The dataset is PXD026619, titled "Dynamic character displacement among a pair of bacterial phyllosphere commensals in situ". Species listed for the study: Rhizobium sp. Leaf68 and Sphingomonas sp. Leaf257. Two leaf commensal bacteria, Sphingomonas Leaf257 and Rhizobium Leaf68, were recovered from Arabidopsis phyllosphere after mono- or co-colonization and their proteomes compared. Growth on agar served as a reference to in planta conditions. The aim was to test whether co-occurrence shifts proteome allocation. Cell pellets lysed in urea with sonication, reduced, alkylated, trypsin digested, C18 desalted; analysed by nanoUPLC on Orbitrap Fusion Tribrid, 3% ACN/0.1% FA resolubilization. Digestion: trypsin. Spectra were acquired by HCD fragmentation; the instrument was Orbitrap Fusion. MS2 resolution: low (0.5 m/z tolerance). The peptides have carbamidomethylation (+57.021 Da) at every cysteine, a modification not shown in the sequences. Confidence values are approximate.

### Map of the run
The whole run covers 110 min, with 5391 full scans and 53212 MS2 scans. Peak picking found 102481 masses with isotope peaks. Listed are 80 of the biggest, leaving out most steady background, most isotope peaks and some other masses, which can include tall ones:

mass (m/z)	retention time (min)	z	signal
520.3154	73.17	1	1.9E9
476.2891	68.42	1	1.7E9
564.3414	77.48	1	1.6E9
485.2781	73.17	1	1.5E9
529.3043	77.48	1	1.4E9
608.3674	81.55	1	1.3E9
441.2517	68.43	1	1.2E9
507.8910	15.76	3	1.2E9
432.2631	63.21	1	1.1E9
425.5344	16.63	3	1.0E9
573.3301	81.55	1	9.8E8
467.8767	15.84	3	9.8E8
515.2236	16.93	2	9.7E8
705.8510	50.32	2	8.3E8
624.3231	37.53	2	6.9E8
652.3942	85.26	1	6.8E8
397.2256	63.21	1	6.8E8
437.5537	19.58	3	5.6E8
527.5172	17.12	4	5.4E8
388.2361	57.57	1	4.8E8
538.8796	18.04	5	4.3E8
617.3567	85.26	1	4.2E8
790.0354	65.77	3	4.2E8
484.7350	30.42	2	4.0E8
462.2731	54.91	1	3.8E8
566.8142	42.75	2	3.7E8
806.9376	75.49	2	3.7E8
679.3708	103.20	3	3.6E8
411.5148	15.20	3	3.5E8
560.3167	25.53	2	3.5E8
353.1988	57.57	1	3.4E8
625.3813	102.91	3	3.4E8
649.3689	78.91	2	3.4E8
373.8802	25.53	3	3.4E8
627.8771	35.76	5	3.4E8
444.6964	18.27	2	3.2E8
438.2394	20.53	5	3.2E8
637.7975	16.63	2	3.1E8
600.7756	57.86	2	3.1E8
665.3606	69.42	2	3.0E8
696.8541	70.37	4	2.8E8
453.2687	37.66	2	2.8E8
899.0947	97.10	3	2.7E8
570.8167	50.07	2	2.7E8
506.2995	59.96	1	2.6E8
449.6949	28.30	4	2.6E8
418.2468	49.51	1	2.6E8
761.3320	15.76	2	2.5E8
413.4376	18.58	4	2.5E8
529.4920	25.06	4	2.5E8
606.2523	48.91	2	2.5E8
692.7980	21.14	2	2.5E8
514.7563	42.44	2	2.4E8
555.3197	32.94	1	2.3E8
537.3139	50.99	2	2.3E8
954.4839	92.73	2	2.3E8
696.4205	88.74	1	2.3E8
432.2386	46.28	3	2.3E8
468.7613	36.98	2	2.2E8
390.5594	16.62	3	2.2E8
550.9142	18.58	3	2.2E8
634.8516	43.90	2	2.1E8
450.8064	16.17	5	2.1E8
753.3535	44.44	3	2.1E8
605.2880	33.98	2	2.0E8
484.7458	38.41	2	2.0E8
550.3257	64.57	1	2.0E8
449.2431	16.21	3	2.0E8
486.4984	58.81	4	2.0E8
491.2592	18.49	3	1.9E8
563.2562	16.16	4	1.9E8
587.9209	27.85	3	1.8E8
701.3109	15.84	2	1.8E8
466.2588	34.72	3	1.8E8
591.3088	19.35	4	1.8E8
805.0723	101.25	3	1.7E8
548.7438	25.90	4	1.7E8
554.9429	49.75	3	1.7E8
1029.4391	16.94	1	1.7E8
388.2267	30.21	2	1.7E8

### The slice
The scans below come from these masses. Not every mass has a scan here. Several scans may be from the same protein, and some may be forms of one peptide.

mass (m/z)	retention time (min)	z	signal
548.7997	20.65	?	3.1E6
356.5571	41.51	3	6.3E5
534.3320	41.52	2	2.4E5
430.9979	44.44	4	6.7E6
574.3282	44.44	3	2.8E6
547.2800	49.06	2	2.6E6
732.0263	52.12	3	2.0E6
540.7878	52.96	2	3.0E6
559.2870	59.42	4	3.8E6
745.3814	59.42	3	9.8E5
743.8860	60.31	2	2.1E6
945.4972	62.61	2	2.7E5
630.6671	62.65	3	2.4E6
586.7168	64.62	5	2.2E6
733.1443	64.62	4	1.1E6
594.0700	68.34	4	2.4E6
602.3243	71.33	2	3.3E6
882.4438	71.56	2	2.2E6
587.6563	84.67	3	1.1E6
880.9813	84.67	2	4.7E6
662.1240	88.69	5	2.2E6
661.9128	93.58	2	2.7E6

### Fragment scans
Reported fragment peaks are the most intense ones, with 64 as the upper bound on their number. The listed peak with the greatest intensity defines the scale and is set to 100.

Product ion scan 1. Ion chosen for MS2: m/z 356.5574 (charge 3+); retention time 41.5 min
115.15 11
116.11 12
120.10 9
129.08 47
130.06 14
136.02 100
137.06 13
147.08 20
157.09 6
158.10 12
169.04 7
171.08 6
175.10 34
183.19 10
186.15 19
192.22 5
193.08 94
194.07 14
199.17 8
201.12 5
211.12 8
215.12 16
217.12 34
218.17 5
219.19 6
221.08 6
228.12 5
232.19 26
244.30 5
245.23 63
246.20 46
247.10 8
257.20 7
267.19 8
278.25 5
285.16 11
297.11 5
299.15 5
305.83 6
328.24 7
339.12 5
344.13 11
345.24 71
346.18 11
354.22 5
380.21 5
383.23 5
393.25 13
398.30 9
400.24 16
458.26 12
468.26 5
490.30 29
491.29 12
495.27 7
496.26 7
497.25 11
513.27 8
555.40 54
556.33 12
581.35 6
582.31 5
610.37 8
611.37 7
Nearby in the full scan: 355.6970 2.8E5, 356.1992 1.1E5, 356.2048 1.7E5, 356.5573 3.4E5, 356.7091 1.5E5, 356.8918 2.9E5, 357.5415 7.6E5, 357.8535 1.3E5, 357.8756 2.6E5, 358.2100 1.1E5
First choice: IGKVDPLIGR (prob. 98%)
Source protein: ATP-dependent Clp protease ATP-binding subunit ClpA (clpA, A0ABU5LVB1, Sphingomonas sanguinis)
Marked peaks: 157.09: y1-H2O, 158.10: y1-NH3, 171.08: b2, 175.10: y1, 215.12: y2-NH3, 232.19: y2, 257.20: b5^2, 278.25: y5^2, 299.15: b3, 305.83: b6^2, 328.24: y3-NH3, 345.24: y3, 398.30: b4, 458.26: y4, 495.27: b5-H2O, 513.27: b5, 555.40: y5, 556.33: y5 M+1, 610.37: b6

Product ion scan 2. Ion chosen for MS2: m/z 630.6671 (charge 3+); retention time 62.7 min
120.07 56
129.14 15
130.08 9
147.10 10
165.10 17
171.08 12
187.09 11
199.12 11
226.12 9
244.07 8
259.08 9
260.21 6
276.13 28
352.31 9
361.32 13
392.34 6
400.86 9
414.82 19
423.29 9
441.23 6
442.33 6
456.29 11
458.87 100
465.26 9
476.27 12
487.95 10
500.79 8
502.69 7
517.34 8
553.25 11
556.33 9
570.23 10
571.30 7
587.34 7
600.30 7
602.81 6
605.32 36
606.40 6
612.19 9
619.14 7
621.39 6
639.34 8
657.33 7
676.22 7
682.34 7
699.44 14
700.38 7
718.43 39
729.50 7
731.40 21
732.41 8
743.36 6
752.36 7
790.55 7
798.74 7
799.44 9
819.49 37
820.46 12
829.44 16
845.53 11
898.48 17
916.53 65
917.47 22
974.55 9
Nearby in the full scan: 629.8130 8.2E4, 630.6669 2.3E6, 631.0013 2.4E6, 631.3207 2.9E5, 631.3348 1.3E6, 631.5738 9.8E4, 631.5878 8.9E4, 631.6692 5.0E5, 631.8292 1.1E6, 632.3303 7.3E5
First choice: FQKIDVNEPTIEDTIK (prob. 99%)
Source protein: ATP-dependent Clp protease ATP-binding subunit ClpA (clpA, A0ABU5LVB1, Sphingomonas sanguinis)
Marked peaks: 120.07: imm. F, 129.14: y1-H2O, 147.10: y1, 259.08: b2-NH3 or b4^2, 276.13: b2, 361.32: y3, 423.29: b7^2, 458.87: y8^2, 476.27: y4, 487.95: b8^2, 517.34: b4, 605.32: y5, 606.40: y5 M+1, 718.43: y6, 731.40: b6, 732.41: b6 M+1, 819.49: y7, 820.46: y7 M+1, 845.53: b7, 898.48: y8-H2O, 916.53: y8, 917.47: y8 M+1, 974.55: b8

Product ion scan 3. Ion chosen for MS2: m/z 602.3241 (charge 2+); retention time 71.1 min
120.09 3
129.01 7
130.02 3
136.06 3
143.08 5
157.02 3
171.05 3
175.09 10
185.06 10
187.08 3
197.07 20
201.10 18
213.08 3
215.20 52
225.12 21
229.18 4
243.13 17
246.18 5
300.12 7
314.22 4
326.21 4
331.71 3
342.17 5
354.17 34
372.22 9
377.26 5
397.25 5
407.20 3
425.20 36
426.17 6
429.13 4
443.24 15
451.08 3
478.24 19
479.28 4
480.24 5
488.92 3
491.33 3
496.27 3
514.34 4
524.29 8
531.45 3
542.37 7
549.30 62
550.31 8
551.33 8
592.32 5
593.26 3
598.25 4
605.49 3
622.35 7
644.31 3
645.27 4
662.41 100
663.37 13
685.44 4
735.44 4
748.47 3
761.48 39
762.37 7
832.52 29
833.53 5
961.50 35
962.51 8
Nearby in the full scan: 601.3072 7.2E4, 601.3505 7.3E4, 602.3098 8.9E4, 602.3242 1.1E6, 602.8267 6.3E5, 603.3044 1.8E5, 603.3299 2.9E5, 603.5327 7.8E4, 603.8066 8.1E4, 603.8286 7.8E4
First choice: EIEAVIATMAR (prob. 99%)
Source protein: ATP-dependent Clp protease ATP-binding subunit ClpA (clpA, A0ABU5LVB1, Sphingomonas sanguinis)
Marked peaks: 175.09: y1, 215.20: a2, 225.12: b2-H2O, 229.18: y2-NH3, 243.13: b2, 246.18: y2, 331.71: y6^2, 354.17: b3-H2O, 372.22: b3, 377.26: y3, 425.20: b4-H2O, 426.17: b4-H2O M+1, 443.24: b4, 478.24: y4, 479.28: y4 M+1, 514.34: a5, 524.29: b5-H2O, 542.37: b5, 549.30: y5, 550.31: y5 M+1, 644.31: y6-H2O, 662.41: y6, 663.37: y6 M+1, 761.48: y7, 762.37: y7 M+1, 832.52: y8, 833.53: y8 M+1, 961.50: y9, 962.51: y9 M+1

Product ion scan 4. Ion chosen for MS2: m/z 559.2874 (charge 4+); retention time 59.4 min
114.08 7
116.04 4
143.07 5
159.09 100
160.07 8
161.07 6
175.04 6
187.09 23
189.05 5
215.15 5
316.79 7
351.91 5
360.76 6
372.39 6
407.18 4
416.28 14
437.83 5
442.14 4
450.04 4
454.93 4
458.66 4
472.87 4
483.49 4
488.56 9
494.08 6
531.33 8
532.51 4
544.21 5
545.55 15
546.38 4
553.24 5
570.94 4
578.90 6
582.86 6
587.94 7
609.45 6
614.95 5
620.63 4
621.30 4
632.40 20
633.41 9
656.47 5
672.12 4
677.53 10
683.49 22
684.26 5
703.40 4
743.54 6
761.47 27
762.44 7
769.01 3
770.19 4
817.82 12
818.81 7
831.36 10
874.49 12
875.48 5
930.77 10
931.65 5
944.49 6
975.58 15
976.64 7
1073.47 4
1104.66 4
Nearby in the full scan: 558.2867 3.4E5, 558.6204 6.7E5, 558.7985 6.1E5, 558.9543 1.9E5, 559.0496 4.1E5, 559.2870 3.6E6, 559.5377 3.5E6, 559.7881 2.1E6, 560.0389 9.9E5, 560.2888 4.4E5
First choice: SVSTDDRQQLETLETDLKR (prob. 99%)
Source protein: ATP-dependent Clp protease ATP-binding subunit ClpA (clpA, A0ABU5LVB1, Sphingomonas sanguinis)
Marked peaks: 159.09: a2, 187.09: b2, 416.28: y3, 488.56: y8^2, 531.33: y4, 609.45: y10^2, 632.40: y5, 633.41: y5 M+1, 677.53: y17-H2O^3, 683.49: y17^3, 761.47: y6, 762.44: y6 M+1, 874.49: y7, 875.48: y7 M+1, 930.77: y15^2, 975.58: y8, 976.64: y8 M+1, 1104.66: y9

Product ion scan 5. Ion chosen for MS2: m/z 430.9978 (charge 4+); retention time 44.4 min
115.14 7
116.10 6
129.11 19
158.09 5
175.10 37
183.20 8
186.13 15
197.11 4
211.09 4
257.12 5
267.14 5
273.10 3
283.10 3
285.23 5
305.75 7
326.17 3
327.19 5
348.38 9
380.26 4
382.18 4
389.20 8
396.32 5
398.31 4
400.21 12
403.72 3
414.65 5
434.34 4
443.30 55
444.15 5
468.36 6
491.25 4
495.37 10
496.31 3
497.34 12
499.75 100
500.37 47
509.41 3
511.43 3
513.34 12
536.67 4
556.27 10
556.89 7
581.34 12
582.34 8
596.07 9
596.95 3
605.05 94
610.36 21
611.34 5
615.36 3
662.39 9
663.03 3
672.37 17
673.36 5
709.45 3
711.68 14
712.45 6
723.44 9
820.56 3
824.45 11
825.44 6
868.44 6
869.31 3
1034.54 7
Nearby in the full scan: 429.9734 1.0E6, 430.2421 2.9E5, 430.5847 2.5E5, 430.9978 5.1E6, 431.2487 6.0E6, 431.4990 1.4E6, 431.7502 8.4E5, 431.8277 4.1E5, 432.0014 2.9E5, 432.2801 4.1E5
Relative to scan 1, this peptide measures about 653.31 Da heavier. Recurring here: scan 1's b4, b5, b5^2, b6, b6^2 and y1. Moved by the same mass, divided by the ion's charge: scan 1's y5^2 to 605.05 (y11^2 here).
First choice: IGKVDPLIGRGPEVDR (prob. 99%)
Source protein: ATP-dependent Clp protease ATP-binding subunit ClpA (clpA, A0ABU5LVB1, Sphingomonas sanguinis)
Marked peaks: 158.09: y1-NH3, 175.10: y1, 257.12: b5^2, 273.10: y2-NH3, 305.75: b6^2, 380.26: b4-H2O, 389.20: y3, 398.31: b4, 443.30: y8^2, 495.37: b5-H2O, 499.75: y9^2, 513.34: b5, 556.27: y10^2, 596.07: y11-H2O^2, 605.05: y11^2, 610.36: b6, 611.34: b6 M+1, 615.36: y5, 662.39: y12^2, 672.37: y6, 673.36: y6 M+1, 711.68: y13^2, 723.44: b7, 868.44: y8-NH3, 869.31: y8-NH3 M+1

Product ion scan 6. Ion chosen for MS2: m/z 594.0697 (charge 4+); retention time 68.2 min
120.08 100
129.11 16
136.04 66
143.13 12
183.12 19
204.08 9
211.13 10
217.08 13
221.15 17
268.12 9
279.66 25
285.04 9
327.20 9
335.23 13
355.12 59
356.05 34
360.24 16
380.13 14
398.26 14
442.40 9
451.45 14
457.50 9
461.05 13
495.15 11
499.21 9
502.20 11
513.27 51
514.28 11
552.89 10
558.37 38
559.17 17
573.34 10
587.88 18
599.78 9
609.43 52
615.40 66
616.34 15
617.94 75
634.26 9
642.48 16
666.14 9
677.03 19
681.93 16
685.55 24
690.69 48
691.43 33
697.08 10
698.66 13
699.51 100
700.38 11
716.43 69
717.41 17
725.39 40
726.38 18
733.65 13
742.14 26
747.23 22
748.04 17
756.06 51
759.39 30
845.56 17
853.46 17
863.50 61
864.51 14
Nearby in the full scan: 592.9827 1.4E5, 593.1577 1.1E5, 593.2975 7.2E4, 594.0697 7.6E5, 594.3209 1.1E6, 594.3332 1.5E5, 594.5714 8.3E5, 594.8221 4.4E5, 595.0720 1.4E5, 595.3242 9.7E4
First choice: AGLRDPDKPIGNYLFTGPTGVGK (prob. 99%)
Source protein: ATP-dependent Clp protease ATP-binding subunit ClpA (clpA, A0ABU5LVB1, Sphingomonas sanguinis)
Marked peaks: 120.08: imm. F, 129.11: b2, 136.04: imm. Y, 204.08: y2, 279.66: y6^2, 360.24: y4, 398.26: b4, 513.27: b5, 514.28: b5 M+1, 558.37: y6, 615.40: y7, 616.34: y7 M+1, 617.94: b12^2, 699.51: b13^2, 716.43: y8, 717.41: y8 M+1, 725.39: b7, 726.38: b7 M+1, 756.06: b14^2, 853.46: b8, 863.50: y9, 864.51: y9 M+1

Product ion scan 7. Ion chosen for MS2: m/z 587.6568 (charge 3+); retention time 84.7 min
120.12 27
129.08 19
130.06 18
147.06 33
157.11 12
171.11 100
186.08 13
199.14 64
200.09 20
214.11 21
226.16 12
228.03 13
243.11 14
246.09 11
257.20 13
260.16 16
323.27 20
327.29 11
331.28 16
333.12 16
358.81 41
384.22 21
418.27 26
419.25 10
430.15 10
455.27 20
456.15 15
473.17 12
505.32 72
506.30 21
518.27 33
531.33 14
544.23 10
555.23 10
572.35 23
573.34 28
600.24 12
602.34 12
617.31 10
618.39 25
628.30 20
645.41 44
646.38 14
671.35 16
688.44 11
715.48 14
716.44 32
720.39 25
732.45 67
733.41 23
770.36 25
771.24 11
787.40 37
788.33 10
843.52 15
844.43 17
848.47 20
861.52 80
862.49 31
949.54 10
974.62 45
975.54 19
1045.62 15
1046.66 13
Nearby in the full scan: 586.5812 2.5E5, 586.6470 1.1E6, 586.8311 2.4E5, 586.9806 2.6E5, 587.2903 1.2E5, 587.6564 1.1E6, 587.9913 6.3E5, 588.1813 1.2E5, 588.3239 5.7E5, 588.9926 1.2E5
First choice: VVFGQNAAIENLSSAIK (prob. 99%)
Source protein: ATP-dependent Clp protease ATP-binding subunit ClpA (clpA, A0ABU5LVB1, Sphingomonas sanguinis)
Marked peaks: 120.12: imm. F, 129.08: y1-H2O, 147.06: y1, 171.11: a2, 199.14: b2, 260.16: y2, 331.28: y3, 358.81: b7^2, 418.27: y4, 505.32: y5, 506.30: y5 M+1, 531.33: b5, 572.35: b11^2, 618.39: y6, 628.30: b6-NH3, 645.41: b6, 646.38: b6 M+1, 688.44: a7, 732.45: y7, 733.41: y7 M+1, 787.40: b8, 788.33: b8 M+1, 843.52: y8-H2O, 844.43: y8-NH3, 861.52: y8, 862.49: y8 M+1, 974.62: y9, 975.54: y9 M+1, 1045.62: y10

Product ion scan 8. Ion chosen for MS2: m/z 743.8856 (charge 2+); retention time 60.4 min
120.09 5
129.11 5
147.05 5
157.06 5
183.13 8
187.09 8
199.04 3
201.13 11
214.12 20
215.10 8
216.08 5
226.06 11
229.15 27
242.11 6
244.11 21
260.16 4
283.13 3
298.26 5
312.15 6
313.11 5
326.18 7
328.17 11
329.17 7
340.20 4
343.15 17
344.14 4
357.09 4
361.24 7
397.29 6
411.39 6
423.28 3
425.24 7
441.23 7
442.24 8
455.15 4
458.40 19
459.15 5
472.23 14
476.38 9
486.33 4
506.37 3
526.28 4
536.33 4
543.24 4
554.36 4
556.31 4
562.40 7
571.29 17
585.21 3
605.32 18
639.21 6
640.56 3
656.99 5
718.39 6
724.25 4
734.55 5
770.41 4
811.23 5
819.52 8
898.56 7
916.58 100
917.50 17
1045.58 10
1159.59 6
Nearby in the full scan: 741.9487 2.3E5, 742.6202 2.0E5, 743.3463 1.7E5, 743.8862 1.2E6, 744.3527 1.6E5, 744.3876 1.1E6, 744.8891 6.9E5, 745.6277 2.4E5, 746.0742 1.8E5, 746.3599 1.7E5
Against scan 2, this peptide measures about 403.22 Da lighter. Recurring here: that scan's y1, y3, y4, y5, y6, y7 and y8. Moved by the same mass: that scan's b6 to 328.17 (b3 here), b7 to 442.24 (b4 here), b8 to 571.29 (b5 here).
First choice: IDVNEPTIEDTIK (prob. 99%)
Source protein: ATP-dependent Clp protease ATP-binding subunit ClpA (clpA, A0ABU5LVB1, Sphingomonas sanguinis)
Marked peaks: 129.11: y1-H2O, 147.05: y1, 201.13: a2, 229.15: b2, 260.16: y2, 328.17: b3, 361.24: y3, 425.24: b4-NH3, 442.24: b4, 476.38: y4, 543.24: a5, 554.36: b5-NH3, 571.29: b5, 605.32: y5, 718.39: y6, 819.52: y7, 898.56: y8-H2O, 916.58: y8, 917.50: y8 M+1, 1045.58: y9, 1159.59: y10

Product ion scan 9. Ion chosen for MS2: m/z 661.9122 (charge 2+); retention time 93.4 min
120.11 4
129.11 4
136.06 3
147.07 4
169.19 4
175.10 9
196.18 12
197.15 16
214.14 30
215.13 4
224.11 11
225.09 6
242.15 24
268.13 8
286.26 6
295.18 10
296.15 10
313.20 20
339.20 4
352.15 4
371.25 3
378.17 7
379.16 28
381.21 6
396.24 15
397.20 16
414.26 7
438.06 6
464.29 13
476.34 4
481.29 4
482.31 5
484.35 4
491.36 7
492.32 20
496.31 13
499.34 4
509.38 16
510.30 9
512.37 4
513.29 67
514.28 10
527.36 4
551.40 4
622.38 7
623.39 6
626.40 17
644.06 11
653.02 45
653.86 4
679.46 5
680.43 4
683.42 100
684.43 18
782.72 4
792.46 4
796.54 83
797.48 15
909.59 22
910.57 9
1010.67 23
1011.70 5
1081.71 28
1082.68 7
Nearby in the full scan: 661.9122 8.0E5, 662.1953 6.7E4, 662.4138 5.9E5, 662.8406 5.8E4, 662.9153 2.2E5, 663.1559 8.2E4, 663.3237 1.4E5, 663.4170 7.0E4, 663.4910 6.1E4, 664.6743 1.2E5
First choice: QLATILGIPLQR (prob. 99%)
Source protein: ATP-dependent Clp protease ATP-binding subunit ClpA (clpA, A0ABU5LVB1, Sphingomonas sanguinis)
Marked peaks: 175.10: y1, 214.14: a2, 224.11: b2-H2O, 242.15: b2, 295.18: b3-H2O, 313.20: b3, 396.24: b4-H2O, 397.20: b4-NH3, 414.26: b4, 496.31: y4-NH3, 499.34: a5, 509.38: b5-H2O, 513.29: y4, 514.28: y4 M+1, 527.36: b5, 622.38: b6-H2O, 626.40: y5, 653.02: parent-H2O^2, 679.46: b7-H2O, 683.42: y6, 684.43: y6 M+1, 792.46: b8-H2O, 796.54: y7, 797.48: y7 M+1, 909.59: y8, 910.57: y8 M+1, 1010.67: y9, 1011.70: y9 M+1, 1081.71: y10, 1082.68: y10 M+1

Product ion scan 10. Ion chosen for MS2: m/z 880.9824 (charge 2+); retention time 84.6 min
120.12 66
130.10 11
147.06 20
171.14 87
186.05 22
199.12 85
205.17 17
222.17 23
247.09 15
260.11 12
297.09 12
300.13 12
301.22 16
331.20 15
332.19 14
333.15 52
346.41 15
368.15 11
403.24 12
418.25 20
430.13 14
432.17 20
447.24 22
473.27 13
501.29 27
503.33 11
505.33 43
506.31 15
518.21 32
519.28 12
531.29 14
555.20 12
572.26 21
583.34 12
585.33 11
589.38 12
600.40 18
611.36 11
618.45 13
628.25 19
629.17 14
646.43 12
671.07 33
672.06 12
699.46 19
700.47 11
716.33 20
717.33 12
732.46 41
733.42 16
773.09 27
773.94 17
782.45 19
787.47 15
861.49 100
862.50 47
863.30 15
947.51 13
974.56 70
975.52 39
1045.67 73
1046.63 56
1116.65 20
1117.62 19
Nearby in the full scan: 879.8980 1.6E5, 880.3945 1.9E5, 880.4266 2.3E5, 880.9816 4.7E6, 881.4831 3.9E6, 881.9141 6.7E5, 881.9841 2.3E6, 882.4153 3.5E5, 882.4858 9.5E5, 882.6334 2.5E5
Same neutral mass as scan 7, at another charge and at about the same time. Shared peaks include that scan's y3, y4, y5, y6, y7, y8, y9 and y10.
First choice: VVFGQNAAIENLSSAIK (prob. 99%)
Source protein: ATP-dependent Clp protease ATP-binding subunit ClpA (clpA, A0ABU5LVB1, Sphingomonas sanguinis)
Marked peaks: 120.12: imm. F, 130.10: y1-NH3, 147.06: y1, 171.14: a2, 199.12: b2, 260.11: y2, 331.20: y3, 403.24: b4, 418.25: y4, 503.33: a5, 505.33: y5, 506.31: y5 M+1, 531.29: b5, 600.40: y6-H2O, 618.45: y6, 628.25: b6-NH3, 699.46: b7-NH3 or y14-H2O^2, 716.33: b7, 732.46: y7, 733.42: y7 M+1, 787.47: b8, 861.49: y8, 862.50: y8 M+1, 974.56: y9, 975.52: y9 M+1, 1045.67: y10, 1046.63: y10 M+1, 1116.65: y11

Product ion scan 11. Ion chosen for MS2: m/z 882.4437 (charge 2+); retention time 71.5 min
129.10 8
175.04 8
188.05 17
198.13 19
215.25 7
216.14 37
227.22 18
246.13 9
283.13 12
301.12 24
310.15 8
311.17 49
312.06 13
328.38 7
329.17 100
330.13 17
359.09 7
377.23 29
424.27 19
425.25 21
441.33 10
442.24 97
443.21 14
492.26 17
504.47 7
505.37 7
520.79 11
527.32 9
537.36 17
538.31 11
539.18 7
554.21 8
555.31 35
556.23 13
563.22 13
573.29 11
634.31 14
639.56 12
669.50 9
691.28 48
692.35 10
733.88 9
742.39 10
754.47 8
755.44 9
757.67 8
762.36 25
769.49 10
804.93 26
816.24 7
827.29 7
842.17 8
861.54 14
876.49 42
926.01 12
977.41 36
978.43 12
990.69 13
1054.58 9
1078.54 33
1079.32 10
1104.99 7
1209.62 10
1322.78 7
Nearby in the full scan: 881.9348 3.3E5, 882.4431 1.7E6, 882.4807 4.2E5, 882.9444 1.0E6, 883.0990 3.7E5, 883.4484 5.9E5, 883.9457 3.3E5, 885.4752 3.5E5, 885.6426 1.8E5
First choice: NTIIIMTTNAGAADMAR (prob. 50%) or NTILIMTTNAGAADMAR (prob. 50%)
Source protein: ATP-dependent Clp protease ATP-binding subunit ClpA (clpA, A0ABU5LVB1, Sphingomonas sanguinis)
Marked peaks (top candidate): 175.04: y1, 188.05: a2, 198.13: b2-H2O, 216.14: b2, 246.13: y2, 301.12: a3, 311.17: b3-H2O, 329.17: b3, 359.09: y3-H2O, 377.23: y3, 424.27: b4-H2O, 425.25: b4-NH3, 442.24: b4, 443.21: b4 M+1, 492.26: y4, 527.32: a5, 537.36: b5-H2O, 555.31: b5, 556.23: b5 M+1, 563.22: y5, 634.31: y6, 669.50: b6-NH3, 691.28: y7, 692.35: y7 M+1, 762.36: y8, 769.49: b7-H2O, 876.49: y9, 977.41: y10, 978.43: y10 M+1, 1078.54: y11, 1209.62: y12, 1322.78: y13

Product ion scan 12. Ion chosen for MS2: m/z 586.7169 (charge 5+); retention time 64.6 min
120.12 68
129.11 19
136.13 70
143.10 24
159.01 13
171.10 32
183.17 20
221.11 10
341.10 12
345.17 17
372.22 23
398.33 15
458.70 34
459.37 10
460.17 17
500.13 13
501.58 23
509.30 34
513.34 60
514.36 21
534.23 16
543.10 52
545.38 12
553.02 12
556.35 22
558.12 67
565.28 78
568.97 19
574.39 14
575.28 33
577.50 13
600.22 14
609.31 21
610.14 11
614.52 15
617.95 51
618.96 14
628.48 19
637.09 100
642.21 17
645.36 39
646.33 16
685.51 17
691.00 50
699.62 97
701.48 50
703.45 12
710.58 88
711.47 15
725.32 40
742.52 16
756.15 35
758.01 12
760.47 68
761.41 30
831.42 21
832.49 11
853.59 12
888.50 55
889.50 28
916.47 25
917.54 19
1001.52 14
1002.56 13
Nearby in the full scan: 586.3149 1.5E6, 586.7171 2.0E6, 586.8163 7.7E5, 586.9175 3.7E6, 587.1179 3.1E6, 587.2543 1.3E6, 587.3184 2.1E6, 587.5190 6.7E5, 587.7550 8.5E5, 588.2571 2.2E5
Relative to scan 6, the neutral mass is about 556.30 Da heavier. Recurring here: scan 6's b2, b4, b5, b7, b12^2, b13^2 and b14^2. Moved by the same mass: that scan's y2 to 760.47 (y7 here), y4 to 916.47 (y9 here).
First choice: AGLRDPDKPIGNYLFTGPTGVGKTEVAR (prob. 99%)
Source protein: ATP-dependent Clp protease ATP-binding subunit ClpA (clpA, A0ABU5LVB1, Sphingomonas sanguinis)
Marked peaks: 120.12: imm. F, 129.11: b2, 136.13: imm. Y, 345.17: y3, 398.33: b4, 458.70: y9^2, 509.30: y10^2, 513.34: b5, 514.36: b5 M+1, 575.28: y5, 617.95: b12^2, 691.00: b20^3, 699.62: b13^2, 703.45: y6, 710.58: y14^2, 725.32: b7, 756.15: b14^2, 758.01: y15-H2O^2, 760.47: y7, 761.41: y7 M+1, 916.47: y9, 917.54: y9 M+1

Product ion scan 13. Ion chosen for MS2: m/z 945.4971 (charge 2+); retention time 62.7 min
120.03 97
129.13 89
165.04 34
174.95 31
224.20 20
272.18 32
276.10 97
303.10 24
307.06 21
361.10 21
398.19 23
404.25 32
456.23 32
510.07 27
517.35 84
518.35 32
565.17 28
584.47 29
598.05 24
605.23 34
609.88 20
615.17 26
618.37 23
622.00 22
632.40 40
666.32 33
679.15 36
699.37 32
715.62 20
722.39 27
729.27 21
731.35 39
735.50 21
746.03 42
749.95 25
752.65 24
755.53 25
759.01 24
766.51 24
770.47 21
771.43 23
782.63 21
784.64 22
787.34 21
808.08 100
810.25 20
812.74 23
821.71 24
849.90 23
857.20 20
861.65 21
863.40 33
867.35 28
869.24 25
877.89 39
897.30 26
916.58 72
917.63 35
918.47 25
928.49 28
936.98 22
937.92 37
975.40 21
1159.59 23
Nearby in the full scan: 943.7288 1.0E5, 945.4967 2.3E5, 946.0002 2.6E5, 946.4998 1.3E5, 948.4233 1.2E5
Same neutral mass as scan 2, in a different charge state and at about the same time. The peaks in common include that scan's b2, b4, b6, y3, y5 and y8.
First choice: FQKIDVNEPTIEDTIK (prob. 99%)
Source protein: ATP-dependent Clp protease ATP-binding subunit ClpA (clpA, A0ABU5LVB1, Sphingomonas sanguinis)
Marked peaks: 129.13: y1-H2O, 276.10: b2, 361.10: y3, 404.25: b3, 517.35: b4, 518.35: b4 M+1, 605.23: y5, 615.17: b5-NH3, 632.40: b5, 731.35: b6, 808.08: y14^2, 916.58: y8, 917.63: y8 M+1, 1159.59: y10

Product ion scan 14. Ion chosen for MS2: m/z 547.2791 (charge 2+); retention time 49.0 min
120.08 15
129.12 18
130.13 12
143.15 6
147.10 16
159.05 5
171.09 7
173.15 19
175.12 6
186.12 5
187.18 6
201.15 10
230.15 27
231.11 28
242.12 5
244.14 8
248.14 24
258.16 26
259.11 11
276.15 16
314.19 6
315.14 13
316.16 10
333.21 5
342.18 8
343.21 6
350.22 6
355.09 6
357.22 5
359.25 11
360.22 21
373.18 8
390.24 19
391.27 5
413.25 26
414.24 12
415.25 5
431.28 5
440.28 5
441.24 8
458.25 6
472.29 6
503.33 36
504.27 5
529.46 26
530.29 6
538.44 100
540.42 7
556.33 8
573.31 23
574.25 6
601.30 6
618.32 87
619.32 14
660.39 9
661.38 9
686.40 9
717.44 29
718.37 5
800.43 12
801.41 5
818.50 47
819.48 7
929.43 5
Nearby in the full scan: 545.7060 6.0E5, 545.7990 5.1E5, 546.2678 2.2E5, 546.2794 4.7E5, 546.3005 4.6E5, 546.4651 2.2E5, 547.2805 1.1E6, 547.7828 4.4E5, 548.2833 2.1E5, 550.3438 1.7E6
First choice: QFTVDLNEK (prob. 99%)
Source protein: ATP-dependent Clp protease ATP-binding subunit ClpA (clpA, A0ABU5LVB1, Sphingomonas sanguinis)
Marked peaks: 120.08: imm. F, 129.12: y1-H2O, 147.10: y1, 248.14: a2, 258.16: b2-H2O or y2-H2O, 276.15: y2 or b2, 359.25: b3-H2O, 360.22: b3-NH3, 373.18: y3-NH3, 390.24: y3, 391.27: y3 M+1, 458.25: b4-H2O, 503.33: y4, 504.27: y4 M+1, 538.44: parent-H2O^2, 573.31: b5-H2O, 601.30: y5-NH3, 618.32: y5, 619.32: y5 M+1, 686.40: b6-H2O, 717.44: y6, 718.37: y6 M+1, 800.43: b7-H2O or y7-H2O, 818.50: y7, 819.48: y7 M+1, 929.43: b8-H2O

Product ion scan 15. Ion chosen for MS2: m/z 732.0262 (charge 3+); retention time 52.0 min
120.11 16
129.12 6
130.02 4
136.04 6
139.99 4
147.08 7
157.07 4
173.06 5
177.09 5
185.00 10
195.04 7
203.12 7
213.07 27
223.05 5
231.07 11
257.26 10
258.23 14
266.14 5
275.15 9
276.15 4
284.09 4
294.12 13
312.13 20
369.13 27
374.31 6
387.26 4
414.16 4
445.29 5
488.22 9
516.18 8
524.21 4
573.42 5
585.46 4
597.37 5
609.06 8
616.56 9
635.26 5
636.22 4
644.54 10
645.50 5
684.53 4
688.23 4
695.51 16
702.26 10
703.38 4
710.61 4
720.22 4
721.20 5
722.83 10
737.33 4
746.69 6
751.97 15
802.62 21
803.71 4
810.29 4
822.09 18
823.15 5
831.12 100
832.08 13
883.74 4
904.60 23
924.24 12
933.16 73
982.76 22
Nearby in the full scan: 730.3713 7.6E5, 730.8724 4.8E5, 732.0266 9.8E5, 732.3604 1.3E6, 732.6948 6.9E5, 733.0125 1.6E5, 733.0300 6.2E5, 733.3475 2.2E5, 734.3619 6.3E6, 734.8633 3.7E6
First choice: ETVGFGTLTREGEDEQAVQK (prob. 99%)
Source protein: ATP-dependent Clp protease ATP-binding subunit ClpA (clpA, A0ABU5LVB1, Sphingomonas sanguinis)
Marked peaks: 120.11: imm. F, 147.08: y1, 203.12: a2, 213.07: b2-H2O, 231.07: b2, 257.26: y2-H2O, 258.23: y2-NH3, 275.15: y2, 312.13: b3-H2O, 369.13: b4-H2O, 374.31: y3, 387.26: b4, 445.29: y4, 516.18: b5-H2O, 695.51: y12^2, 702.26: y6, 703.38: y6 M+1, 751.97: y13^2, 802.62: y14^2 or b15-H2O^2, 822.09: y15-H2O^2, 831.12: y15^2, 904.60: y16^2, 933.16: y17^2, 982.76: y18^2

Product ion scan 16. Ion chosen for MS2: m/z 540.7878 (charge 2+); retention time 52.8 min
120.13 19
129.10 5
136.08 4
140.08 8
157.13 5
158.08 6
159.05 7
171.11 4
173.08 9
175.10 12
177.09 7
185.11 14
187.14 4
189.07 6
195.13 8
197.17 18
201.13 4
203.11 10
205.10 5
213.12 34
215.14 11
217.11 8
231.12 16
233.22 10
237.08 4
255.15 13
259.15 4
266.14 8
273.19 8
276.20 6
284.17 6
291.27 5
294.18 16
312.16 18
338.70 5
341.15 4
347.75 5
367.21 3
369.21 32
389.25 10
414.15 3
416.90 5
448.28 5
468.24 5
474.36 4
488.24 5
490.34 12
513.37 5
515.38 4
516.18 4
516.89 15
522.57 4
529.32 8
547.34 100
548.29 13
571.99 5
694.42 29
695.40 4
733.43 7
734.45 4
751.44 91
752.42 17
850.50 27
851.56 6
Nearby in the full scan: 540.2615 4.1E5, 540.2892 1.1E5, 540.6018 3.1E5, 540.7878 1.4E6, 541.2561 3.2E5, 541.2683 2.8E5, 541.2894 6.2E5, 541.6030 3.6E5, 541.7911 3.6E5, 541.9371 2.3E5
First choice: ETVGFGTLTR (prob. 99%)
Source protein: ATP-dependent Clp protease ATP-binding subunit ClpA (clpA, A0ABU5LVB1, Sphingomonas sanguinis)
Marked peaks: 120.13: imm. F, 157.13: y1-H2O, 158.08: y1-NH3, 175.10: y1, 203.11: a2, 213.12: b2-H2O, 231.12: b2, 259.15: y2-NH3, 276.20: y2, 312.16: b3-H2O, 347.75: y6^2, 369.21: b4-H2O, 389.25: y3, 490.34: y4, 529.32: y5-H2O, 547.34: y5, 548.29: y5 M+1, 694.42: y6, 695.40: y6 M+1, 733.43: y7-H2O, 751.44: y7, 752.42: y7 M+1, 850.50: y8, 851.56: y8 M+1

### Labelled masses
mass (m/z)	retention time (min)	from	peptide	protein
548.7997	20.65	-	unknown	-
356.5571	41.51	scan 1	IGKVDPLIGR	clpA
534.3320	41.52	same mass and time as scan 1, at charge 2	IGKVDPLIGR	clpA
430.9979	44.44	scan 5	IGKVDPLIGRGPEVDR	clpA
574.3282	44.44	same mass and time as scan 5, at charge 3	IGKVDPLIGRGPEVDR	clpA
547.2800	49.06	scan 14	QFTVDLNEK	clpA
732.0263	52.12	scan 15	ETVGFGTLTREGEDEQAVQK	clpA
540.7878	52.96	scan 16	ETVGFGTLTR	clpA
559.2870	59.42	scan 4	SVSTDDRQQLETLETDLKR	clpA
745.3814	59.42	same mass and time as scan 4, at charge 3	SVSTDDRQQLETLETDLKR	clpA
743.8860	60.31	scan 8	IDVNEPTIEDTIK	clpA
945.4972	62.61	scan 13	FQKIDVNEPTIEDTIK	clpA
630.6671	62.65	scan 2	FQKIDVNEPTIEDTIK	clpA
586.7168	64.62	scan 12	AGLRDPDKPIGNYLFTGPTGVGKTEVAR	clpA
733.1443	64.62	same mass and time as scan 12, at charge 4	AGLRDPDKPIGNYLFTGPTGVGKTEVAR	clpA
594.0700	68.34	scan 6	AGLRDPDKPIGNYLFTGPTGVGK	clpA
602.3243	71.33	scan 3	EIEAVIATMAR	clpA
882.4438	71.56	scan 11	NTIIIMTTNAGAADMAR (I or L uncertain)	clpA
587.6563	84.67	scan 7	VVFGQNAAIENLSSAIK	clpA
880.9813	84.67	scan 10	VVFGQNAAIENLSSAIK	clpA
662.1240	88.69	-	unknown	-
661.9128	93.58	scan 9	QLATILGIPLQR	clpA

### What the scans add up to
- Scans 1, 2, 3, 4, 5, 6, 7, 8, 9, 10, 11, 12, 13, 14, 15 and 16: 14 peptides of ATP-dependent Clp protease ATP-binding subunit ClpA (clpA, A0ABU5LVB1, Sphingomonas sanguinis). These scans cover residues 178-186, 189-204, 348-363, 432-442, 447-482, 486-525 and 605-641 of its 772 residues.